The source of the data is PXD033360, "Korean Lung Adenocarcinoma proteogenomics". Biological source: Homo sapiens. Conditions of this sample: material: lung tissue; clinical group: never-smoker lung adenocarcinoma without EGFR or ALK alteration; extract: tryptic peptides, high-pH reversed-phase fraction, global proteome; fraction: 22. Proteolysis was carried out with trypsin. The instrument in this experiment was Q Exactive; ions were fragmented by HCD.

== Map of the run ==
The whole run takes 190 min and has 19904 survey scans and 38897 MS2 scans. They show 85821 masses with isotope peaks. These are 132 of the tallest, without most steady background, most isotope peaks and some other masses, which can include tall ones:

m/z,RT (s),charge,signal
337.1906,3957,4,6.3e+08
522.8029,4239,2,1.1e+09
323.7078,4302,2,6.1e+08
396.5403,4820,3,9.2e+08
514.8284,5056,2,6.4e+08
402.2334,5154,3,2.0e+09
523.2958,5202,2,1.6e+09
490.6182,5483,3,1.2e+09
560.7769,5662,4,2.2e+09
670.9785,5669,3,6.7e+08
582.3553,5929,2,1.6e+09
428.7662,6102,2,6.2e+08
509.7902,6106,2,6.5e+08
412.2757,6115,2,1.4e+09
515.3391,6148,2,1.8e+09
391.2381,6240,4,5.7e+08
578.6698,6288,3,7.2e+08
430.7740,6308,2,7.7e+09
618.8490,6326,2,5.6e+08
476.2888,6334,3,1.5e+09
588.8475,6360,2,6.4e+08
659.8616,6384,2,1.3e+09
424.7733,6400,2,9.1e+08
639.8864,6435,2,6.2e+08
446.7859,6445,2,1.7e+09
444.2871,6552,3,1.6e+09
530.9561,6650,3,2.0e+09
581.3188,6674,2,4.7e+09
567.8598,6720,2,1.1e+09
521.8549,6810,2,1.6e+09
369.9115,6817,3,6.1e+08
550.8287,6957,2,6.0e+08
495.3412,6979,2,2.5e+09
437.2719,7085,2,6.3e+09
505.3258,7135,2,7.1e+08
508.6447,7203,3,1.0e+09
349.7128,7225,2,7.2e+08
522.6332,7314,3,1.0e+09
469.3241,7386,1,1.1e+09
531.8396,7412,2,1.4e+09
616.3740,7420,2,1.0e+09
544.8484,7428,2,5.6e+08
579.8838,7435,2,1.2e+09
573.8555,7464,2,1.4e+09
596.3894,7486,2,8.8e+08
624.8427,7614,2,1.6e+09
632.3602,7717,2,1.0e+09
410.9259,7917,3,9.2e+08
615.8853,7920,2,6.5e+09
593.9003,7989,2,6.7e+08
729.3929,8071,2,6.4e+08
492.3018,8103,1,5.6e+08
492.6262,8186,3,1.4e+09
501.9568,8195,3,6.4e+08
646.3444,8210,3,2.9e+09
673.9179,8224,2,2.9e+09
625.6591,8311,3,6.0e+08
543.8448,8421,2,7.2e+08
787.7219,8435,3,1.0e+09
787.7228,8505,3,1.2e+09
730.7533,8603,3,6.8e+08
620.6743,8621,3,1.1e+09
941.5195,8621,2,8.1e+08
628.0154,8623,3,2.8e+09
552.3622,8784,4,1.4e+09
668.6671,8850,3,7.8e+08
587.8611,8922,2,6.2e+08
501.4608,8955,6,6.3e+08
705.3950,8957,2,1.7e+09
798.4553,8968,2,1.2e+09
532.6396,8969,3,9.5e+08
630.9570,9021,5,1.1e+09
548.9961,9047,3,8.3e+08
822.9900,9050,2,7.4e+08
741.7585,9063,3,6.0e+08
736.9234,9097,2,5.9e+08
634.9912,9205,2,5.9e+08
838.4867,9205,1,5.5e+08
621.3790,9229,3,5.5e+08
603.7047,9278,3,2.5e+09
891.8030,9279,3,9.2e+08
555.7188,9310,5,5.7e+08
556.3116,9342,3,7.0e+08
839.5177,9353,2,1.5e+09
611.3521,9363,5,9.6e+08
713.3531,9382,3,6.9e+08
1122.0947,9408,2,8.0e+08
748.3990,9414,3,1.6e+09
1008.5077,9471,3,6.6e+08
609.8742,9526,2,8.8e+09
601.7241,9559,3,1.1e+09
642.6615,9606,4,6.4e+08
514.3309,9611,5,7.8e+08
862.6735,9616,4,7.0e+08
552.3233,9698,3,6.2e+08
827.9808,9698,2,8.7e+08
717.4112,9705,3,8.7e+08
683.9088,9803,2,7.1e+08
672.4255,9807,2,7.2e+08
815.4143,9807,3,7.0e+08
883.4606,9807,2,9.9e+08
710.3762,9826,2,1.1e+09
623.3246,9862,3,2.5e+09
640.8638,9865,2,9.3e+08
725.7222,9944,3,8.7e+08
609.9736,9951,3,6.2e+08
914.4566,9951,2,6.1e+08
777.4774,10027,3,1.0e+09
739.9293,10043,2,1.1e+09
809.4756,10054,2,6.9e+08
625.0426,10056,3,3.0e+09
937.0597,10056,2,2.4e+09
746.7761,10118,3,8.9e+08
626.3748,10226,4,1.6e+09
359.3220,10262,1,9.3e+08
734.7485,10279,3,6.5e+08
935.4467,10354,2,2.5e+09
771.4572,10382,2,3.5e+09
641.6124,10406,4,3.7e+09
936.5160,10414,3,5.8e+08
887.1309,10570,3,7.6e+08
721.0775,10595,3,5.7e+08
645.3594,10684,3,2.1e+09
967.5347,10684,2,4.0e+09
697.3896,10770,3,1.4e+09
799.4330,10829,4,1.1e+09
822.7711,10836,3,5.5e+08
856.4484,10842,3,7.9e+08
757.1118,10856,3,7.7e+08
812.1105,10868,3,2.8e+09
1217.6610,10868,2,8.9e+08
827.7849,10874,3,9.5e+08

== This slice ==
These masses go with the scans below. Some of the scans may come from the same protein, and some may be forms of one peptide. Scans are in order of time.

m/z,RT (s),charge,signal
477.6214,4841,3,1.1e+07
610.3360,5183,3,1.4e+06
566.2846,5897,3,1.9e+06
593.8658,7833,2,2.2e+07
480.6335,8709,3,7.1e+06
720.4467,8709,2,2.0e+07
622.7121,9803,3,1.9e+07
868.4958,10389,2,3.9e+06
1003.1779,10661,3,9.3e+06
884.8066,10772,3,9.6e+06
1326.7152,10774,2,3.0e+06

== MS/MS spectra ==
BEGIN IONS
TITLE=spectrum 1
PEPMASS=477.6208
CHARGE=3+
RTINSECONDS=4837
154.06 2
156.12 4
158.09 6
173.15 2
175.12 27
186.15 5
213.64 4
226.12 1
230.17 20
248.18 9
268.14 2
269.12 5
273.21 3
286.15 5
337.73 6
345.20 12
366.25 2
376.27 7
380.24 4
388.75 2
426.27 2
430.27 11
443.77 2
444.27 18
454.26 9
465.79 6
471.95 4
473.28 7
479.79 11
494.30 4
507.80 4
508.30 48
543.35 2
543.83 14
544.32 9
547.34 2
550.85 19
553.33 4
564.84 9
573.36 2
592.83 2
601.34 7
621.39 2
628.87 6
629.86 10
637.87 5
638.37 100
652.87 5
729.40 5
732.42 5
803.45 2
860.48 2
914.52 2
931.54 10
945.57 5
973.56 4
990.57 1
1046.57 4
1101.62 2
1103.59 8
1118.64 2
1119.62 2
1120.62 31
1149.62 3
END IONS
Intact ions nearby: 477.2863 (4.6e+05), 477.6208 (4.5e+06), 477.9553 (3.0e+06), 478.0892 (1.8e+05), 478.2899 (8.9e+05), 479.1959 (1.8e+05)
Top hit: [TMT6plex]-DK[TMT6plex]GQAGLQR
Probability: 99%
Assigned peaks: y1 at 175.12, y4 at 473.28, y5 at 544.32, y7 at 729.40, y8++ at 543.83, b1 at 345.20, b3++ at 380.24, b4++ at 444.27, b5++ at 479.79, b6++ at 508.30, b7++ at 564.84, b8++ at 628.87, y1-NH3 at 158.09, y2-NH3 at 286.15, precursor-NH3+++ at 471.95, internal-K[TMT6plex]GQ at 543.35, intact tag at 230.17

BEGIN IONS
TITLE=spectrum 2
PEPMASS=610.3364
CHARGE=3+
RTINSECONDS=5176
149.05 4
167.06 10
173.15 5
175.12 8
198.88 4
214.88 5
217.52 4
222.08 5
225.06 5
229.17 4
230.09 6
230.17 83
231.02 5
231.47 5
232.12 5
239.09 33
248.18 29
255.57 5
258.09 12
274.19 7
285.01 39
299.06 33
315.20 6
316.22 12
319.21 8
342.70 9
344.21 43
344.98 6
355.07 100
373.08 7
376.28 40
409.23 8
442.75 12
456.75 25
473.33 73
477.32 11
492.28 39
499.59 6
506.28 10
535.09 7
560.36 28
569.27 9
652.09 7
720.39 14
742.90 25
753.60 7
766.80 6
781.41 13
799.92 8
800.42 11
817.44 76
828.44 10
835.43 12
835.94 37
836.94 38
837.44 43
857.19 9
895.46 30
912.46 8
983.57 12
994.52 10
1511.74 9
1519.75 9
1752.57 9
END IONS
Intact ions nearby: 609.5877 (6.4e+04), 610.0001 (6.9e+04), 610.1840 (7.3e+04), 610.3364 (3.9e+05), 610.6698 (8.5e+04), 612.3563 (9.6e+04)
Top hit: [TMT6plex]-NPSRNNVPC[Carbamidomethyl]SPK[TMT6plex] as its M+1 isotope
Probability: 99%
Assigned peaks: y1 at 376.28, y2 at 473.33, y3 at 560.36, y4 at 720.39, y5 at 817.44, y5++ at 409.23, y11++ at 742.90, b1 at 344.21, b4++ at 342.70, b6++ at 456.75, b7++ at 506.28, y5-NH3 at 800.42, b5-NH3 at 781.41, b6-NH3 at 895.46, b7-NH3 at 994.52, a1 at 316.22, intact tag at 230.17

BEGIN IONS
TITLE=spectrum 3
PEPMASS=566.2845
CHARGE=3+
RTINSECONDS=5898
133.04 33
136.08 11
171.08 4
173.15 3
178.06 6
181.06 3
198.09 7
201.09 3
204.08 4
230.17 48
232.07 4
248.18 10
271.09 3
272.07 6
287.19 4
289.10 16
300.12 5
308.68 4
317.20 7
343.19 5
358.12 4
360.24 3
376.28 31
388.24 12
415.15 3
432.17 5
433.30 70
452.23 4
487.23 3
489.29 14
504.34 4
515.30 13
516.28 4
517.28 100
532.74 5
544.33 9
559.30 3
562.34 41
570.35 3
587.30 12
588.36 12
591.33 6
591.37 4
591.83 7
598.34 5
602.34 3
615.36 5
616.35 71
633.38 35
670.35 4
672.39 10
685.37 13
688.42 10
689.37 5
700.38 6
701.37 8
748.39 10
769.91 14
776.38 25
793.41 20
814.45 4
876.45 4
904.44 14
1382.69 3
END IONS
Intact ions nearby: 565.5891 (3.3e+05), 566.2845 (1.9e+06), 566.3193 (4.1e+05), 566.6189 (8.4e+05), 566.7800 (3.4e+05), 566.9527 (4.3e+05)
Top hit: [TMT6plex]-SAEVC[Carbamidomethyl]QC[Carbamidomethyl]AEGK[TMT6plex]
Probability: 99%
Assigned peaks: y1 at 376.28, y2 at 433.30, y3 at 562.34, y4 at 633.38, y5 at 793.41, b1 at 317.20, b2 at 388.24, b3 at 517.28, b4 at 616.35, b5 at 776.38, b6 at 904.44, y3-H2O at 544.33, y4-NH3++ at 308.68, y6-H2O++ at 452.23, y7-NH3++ at 532.74, b4-H2O at 598.34, a2 at 360.24, a3 at 489.29, a4 at 588.36, a5 at 748.39, a6 at 876.45, internal-AE at 201.09, internal-C[Carbamidomethyl]A-CO at 204.08, internal-C[Carbamidomethyl]A at 232.07, internal-C[Carbamidomethyl]Q at 289.10, imm. C(cam) at 133.04, intact tag at 230.17

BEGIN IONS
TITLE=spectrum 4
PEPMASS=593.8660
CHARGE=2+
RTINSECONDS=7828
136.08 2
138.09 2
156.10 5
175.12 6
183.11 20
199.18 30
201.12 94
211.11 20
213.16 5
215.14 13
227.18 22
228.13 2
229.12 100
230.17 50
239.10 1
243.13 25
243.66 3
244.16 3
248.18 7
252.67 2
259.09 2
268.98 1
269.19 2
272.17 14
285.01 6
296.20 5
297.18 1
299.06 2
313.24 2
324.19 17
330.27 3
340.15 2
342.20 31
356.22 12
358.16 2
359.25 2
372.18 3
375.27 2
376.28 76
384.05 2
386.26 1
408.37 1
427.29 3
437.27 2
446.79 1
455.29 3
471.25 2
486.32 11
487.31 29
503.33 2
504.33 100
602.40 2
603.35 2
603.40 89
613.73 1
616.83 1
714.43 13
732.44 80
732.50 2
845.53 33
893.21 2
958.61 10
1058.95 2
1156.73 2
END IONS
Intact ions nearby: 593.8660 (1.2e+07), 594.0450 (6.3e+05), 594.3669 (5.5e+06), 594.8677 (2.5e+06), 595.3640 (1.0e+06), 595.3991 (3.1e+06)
Top hit: EVLLEVQK[TMT6plex]
Probability: 99%
Assigned peaks: y1 at 376.28, y2 at 504.33, y3 at 603.40, y4 at 732.44, y5 at 845.53, y6 at 958.61, b2 at 229.12, b3 at 342.20, b4 at 455.29, y1-NH3 at 359.25, y2-H2O at 486.32, y2-NH3 at 487.31, y4-H2O at 714.43, b2-H2O at 211.11, b3-H2O at 324.19, b4-H2O at 437.27, a2 at 201.12, a4 at 427.29, internal-LL-CO at 199.18, internal-VL at 213.16, internal-LE-CO at 215.14, internal-LL at 227.18, internal-VQ at 228.13, internal-LE at 243.13, internal-LLE at 356.22, intact tag at 230.17

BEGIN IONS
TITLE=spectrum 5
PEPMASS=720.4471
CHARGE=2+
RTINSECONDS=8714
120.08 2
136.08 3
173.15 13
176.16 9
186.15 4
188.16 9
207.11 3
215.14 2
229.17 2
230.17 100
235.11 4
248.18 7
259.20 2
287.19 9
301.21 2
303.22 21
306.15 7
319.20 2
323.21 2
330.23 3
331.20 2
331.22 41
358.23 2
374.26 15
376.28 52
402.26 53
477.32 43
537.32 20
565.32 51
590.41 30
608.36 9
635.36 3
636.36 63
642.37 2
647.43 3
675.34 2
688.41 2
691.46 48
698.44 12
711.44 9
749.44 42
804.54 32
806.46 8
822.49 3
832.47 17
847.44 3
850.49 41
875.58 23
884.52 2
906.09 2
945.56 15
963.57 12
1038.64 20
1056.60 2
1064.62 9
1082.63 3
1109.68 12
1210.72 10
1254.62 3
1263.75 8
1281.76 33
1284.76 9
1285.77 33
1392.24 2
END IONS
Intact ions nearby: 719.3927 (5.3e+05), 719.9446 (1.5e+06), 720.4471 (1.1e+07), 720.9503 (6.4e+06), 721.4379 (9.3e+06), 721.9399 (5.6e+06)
Top hit: [TMT6plex]-TAYALTLTK[TMT6plex]
Probability: 99%
Assigned peaks: y1 at 376.28, y2 at 477.32, y3 at 590.41, y4 at 691.46, y5 at 804.54, y6 at 875.58, y7 at 1038.64, y8 at 1109.68, b1 at 331.22, b2 at 402.26, b3 at 565.32, b4 at 636.36, b5 at 749.44, b6 at 850.49, b7 at 963.57, b8 at 1064.62, b6-H2O at 832.47, b7-H2O at 945.56, a1 at 303.22, a2 at 374.26, a3 at 537.32, a4 at 608.36, a6 at 822.49, precursor-H2O++ at 711.44, internal-AY-CO at 207.11, internal-LT at 215.14, internal-AY at 235.11, internal-AYA at 306.15, imm. Y at 136.08, intact tag at 230.17

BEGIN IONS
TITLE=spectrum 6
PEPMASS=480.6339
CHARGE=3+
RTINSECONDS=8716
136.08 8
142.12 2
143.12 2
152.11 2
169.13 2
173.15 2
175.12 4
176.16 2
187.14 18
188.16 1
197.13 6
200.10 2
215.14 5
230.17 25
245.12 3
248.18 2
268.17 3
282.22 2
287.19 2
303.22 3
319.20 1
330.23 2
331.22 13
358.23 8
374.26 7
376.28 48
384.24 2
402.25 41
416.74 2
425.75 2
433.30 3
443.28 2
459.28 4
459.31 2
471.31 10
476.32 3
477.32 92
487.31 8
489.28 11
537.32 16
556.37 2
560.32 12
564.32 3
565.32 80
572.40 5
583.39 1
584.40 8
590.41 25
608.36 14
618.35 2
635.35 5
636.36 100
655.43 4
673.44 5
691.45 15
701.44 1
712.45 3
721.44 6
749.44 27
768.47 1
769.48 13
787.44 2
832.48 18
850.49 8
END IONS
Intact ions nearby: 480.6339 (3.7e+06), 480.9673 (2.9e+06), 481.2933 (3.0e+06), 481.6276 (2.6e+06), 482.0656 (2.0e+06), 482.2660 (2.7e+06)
The same neutral mass as scan 5, in a different charge state and at about the same time. Recurring here: that scan's b3, b4, b5, b6, y1, y2, y3 and y4.
Top hit: [TMT6plex]-TAYALTLTK[TMT6plex]
Probability: 99%
Assigned peaks: y1 at 376.28, y2 at 477.32, y3 at 590.41, y4 at 691.45, b1 at 331.22, b2 at 402.25, b3 at 565.32, b4 at 636.36, b5 at 749.44, b6 at 850.49, y2-H2O at 459.31, y3-H2O at 572.40, y3-NH3++ at 287.19, y4-H2O at 673.44, b2-H2O at 384.24, b4-H2O at 618.35, b6-H2O at 832.48, a1 at 303.22, a2 at 374.26, a3 at 537.32, a4 at 608.36, a5 at 721.44, internal-LT-CO at 187.14, internal-LT-H2O at 197.13, internal-LT at 215.14, imm. Y at 136.08, intact tag at 230.17

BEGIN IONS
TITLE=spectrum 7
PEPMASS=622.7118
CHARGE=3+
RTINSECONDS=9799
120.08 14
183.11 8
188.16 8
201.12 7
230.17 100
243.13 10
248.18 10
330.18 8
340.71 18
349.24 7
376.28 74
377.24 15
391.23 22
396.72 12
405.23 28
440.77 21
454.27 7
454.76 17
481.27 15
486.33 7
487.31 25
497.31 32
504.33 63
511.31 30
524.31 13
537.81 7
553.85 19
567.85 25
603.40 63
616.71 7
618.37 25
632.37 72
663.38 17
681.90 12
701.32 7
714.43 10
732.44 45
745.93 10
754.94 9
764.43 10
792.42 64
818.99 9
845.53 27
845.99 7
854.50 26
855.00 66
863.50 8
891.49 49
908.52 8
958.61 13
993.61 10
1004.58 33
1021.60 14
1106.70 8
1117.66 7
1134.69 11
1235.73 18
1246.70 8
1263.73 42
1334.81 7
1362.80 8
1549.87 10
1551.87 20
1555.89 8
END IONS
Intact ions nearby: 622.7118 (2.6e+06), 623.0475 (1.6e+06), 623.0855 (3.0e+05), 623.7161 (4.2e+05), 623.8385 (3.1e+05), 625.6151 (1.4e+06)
Against scan 4, this peptide measures about 679.40 Da heavier. Shared peaks include that scan's y1, y2, y3, y4, y5 and y6. Shifted by that mass: scan 4's b2 to 908.52 (b5 here), b3 to 1021.60 (b6 here), b4 to 1134.69 (b7 here).
Top hit: [TMT6plex]-FFREVLLEVQK[TMT6plex]
Probability: 99%
Assigned peaks: y1 at 376.28, y2 at 504.33, y3 at 603.40, y4 at 732.44, y5 at 845.53, y6 at 958.61, b1 at 377.24, b2 at 524.31, b3++ at 340.71, b4++ at 405.23, b5 at 908.52, b5++ at 454.76, b6 at 1021.60, b6++ at 511.31, b7 at 1134.69, b7++ at 567.85, b8 at 1263.73, b8++ at 632.37, b9 at 1362.80, b9++ at 681.90, b10++ at 745.93, y2-H2O at 486.33, y2-NH3 at 487.31, y4-H2O at 714.43, b3-NH3 at 663.38, b4-NH3 at 792.42, b4-NH3++ at 396.72, b5-NH3 at 891.49, b6-NH3 at 1004.58, b7-NH3 at 1117.66, b8-NH3 at 1246.70, a1 at 349.24, a6 at 993.61, a8 at 1235.73, a9 at 1334.81, precursor-H2O+++ at 616.71, internal-LE at 243.13, imm. F at 120.08, intact tag at 230.17

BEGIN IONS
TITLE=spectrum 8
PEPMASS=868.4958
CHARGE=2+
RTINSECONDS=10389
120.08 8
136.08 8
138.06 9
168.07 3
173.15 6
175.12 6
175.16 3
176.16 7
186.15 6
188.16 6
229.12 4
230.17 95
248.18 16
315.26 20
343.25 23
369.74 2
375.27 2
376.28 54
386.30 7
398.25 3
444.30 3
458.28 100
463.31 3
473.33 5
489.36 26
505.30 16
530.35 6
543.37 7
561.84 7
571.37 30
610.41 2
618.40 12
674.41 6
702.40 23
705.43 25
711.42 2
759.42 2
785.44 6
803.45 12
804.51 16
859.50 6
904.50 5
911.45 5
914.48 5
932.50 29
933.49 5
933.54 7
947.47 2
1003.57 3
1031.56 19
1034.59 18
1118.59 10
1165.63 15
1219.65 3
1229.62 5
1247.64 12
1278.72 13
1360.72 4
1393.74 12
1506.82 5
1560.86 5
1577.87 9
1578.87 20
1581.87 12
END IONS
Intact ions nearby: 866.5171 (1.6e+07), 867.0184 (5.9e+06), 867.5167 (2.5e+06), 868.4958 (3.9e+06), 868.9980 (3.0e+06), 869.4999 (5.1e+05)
Top hit: [TMT6plex]-LDLMTEVSELK[TMT6plex]
Probability: 99%
Assigned peaks: y1 at 376.28, y2 at 489.36, y3 at 618.40, y4 at 705.43, y5 at 804.51, y6 at 933.54, y7 at 1034.59, y8 at 1165.63, y9 at 1278.72, y10 at 1393.74, b1 at 343.25, b2 at 458.28, b3 at 571.37, b4 at 702.40, b5 at 803.45, b6 at 932.50, b7 at 1031.56, b8 at 1118.59, b9 at 1247.64, b10 at 1360.72, b5-H2O at 785.44, b6-H2O at 914.48, b9-H2O at 1229.62, a1 at 315.26, a3 at 543.37, a4 at 674.41, a6 at 904.50, a7 at 1003.57, a9 at 1219.65, precursor-H2O++ at 859.50, internal-DL at 229.12, intact tag at 230.17

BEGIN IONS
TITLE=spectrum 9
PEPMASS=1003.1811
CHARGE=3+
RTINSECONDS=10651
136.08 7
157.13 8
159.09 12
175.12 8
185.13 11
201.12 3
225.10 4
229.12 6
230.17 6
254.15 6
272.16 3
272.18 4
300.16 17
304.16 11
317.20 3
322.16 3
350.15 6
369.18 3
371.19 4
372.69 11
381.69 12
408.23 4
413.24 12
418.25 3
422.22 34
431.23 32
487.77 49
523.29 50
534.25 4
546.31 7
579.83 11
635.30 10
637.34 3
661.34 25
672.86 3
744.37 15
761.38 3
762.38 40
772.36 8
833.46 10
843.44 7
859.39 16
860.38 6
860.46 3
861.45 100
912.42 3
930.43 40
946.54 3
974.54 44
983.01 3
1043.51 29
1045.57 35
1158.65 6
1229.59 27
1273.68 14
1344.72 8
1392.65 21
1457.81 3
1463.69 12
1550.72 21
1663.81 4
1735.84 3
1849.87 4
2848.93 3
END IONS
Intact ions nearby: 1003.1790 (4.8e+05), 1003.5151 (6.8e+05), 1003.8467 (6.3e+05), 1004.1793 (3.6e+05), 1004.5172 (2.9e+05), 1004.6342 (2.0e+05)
Top hit: [TMT6plex]-STQDTVIALDALSAYWIASHTTEER
Probability: 99%
Assigned peaks: y1 at 175.12, y2 at 304.16, y4 at 534.25, y5 at 635.30, y6 at 772.36, y7 at 859.39, y8 at 930.43, y9 at 1043.51, y10 at 1229.59, y11 at 1392.65, y12 at 1463.69, y13 at 1550.72, y14 at 1663.81, y16 at 1849.87, b1 at 317.20, b2 at 418.25, b3 at 546.31, b4 at 661.34, b5 at 762.38, b6 at 861.45, b7 at 974.54, b8 at 1045.57, b9 at 1158.65, b10 at 1273.68, b11 at 1344.72, b12 at 1457.81, y8-H2O at 912.42, b5-H2O at 744.37, b6-H2O at 843.44, a6 at 833.46, a7 at 946.54, internal-IA-CO at 157.13, internal-IA at 185.13, internal-TV at 201.12, internal-SH at 225.10, internal-LD at 229.12, internal-ALS-H2O at 254.15, internal-ALS at 272.16, internal-ALD at 300.16, internal-YW-CO at 322.16, internal-YW at 350.15, internal-ALDA at 371.19, internal-IALD at 413.24, imm. Y at 136.08, imm. W at 159.09, intact tag at 230.17

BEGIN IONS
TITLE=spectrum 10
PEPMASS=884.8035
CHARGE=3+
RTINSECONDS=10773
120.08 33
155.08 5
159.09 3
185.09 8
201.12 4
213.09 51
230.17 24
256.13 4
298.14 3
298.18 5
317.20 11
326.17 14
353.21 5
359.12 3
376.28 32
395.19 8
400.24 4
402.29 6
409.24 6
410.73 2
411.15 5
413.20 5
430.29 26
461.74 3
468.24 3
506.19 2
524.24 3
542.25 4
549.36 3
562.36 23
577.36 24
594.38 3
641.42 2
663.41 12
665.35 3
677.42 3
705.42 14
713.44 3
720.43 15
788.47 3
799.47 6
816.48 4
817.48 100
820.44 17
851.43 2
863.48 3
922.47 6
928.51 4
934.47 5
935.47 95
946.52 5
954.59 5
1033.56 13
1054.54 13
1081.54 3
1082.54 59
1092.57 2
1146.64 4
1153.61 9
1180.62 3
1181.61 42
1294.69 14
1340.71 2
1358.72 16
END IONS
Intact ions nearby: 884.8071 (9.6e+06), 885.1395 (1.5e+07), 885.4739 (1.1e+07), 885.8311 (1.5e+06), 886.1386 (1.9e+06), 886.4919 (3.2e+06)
Top hit: [TMT6plex]-SIFQDDFVIPDISEPGTWK[TMT6plex]
Probability: 99%
Assigned peaks: y1 at 376.28, y2 at 562.36, y3 at 663.41, y4 at 720.43, y5 at 817.48, y5++ at 409.24, y6 at 946.52, y7 at 1033.56, y8 at 1146.64, y10 at 1358.72, b1 at 317.20, b2 at 430.29, b3 at 577.36, b4 at 705.42, b5 at 820.44, b6 at 935.47, b7 at 1082.54, b8 at 1181.61, b9 at 1294.69, y5-H2O at 799.47, y5-H2O++ at 400.24, y6-H2O at 928.51, y10-H2O at 1340.71, a2 at 402.29, a3 at 549.36, a4 at 677.42, a7 at 1054.54, a8 at 1153.61, internal-PG at 155.08, internal-PD-CO at 185.09, internal-IS at 201.12, internal-PD at 213.09, internal-PGT at 256.13, internal-IPD at 326.17, internal-QDD at 359.12, internal-PDIS at 413.20, internal-FQDD at 506.19, internal-PDISE at 542.25, imm. F at 120.08, imm. W at 159.09, intact tag at 230.17

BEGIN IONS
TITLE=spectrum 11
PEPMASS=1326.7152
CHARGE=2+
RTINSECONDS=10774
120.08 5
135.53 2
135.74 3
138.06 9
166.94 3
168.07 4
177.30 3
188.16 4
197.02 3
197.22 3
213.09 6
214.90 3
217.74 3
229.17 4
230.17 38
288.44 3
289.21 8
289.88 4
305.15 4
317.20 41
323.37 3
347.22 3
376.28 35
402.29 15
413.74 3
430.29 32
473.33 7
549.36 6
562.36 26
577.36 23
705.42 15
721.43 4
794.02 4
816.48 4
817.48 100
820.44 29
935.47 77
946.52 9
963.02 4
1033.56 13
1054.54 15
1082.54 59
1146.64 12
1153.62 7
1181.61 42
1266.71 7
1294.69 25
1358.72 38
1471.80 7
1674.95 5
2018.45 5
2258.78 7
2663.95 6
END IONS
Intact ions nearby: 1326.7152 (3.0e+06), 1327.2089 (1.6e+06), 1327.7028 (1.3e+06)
Same neutral mass as scan 10, at another charge and at about the same time. Shared peaks include that scan's b9, y1, y2, y5, y6, y7, y8 and y10.
Top hit: [TMT6plex]-SIFQDDFVIPDISEPGTWK[TMT6plex]
Probability: 90%
Assigned peaks: y1 at 376.28, y2 at 562.36, y5 at 817.48, y6 at 946.52, y7 at 1033.56, y8 at 1146.64, y10 at 1358.72, y11 at 1471.80, b1 at 317.20, b2 at 430.29, b3 at 577.36, b4 at 705.42, b5 at 820.44, b6 at 935.47, b7 at 1082.54, b8 at 1181.61, b9 at 1294.69, a1 at 289.21, a2 at 402.29, a3 at 549.36, a7 at 1054.54, a8 at 1153.62, internal-PD at 213.09, imm. F at 120.08, intact tag at 230.17

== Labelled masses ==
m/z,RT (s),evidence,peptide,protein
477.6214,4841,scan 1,[TMT6plex]-DK[TMT6plex]GQAGLQR,C4B (or a close relative)
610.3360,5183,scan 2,[TMT6plex]-NPSRNNVPC[Carbamidomethyl]SPK[TMT6plex] as its M+1 isotope,C4B (or a close relative)
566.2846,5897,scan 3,[TMT6plex]-SAEVC[Carbamidomethyl]QC[Carbamidomethyl]AEGK[TMT6plex],C4B (or a close relative)
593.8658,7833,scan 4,EVLLEVQK[TMT6plex],PACSIN2
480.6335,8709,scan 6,[TMT6plex]-TAYALTLTK[TMT6plex],C4B (or a close relative)
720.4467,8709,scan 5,[TMT6plex]-TAYALTLTK[TMT6plex],C4B (or a close relative)
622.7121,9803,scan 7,[TMT6plex]-FFREVLLEVQK[TMT6plex],PACSIN2
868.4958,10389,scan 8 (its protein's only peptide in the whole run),[TMT6plex]-LDLMTEVSELK[TMT6plex],PPFIBP2 (rests on one peptide)
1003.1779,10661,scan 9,[TMT6plex]-STQDTVIALDALSAYWIASHTTEER,C4B (or a close relative)
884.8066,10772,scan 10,[TMT6plex]-SIFQDDFVIPDISEPGTWK[TMT6plex],C4B (or a close relative)
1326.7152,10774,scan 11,[TMT6plex]-SIFQDDFVIPDISEPGTWK[TMT6plex],C4B (or a close relative)

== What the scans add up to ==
- Scans 1, 2, 3, 5, 6, 9, 10 and 11: 6 peptides of Complement C4-B (C4B, P0C0L5). These scans cover residues 60-71, 196-214, 748-756, 1196-1204, 1301-1325 and 1584-1594 of its 1744 residues. Each could also come from a close relative.
- Scans 4 and 7: 2 peptides of Protein kinase C and casein kinase substrate in neurons protein 2 (PACSIN2, Q9UNF0). These scans cover residues 243-253 of its 486 residues.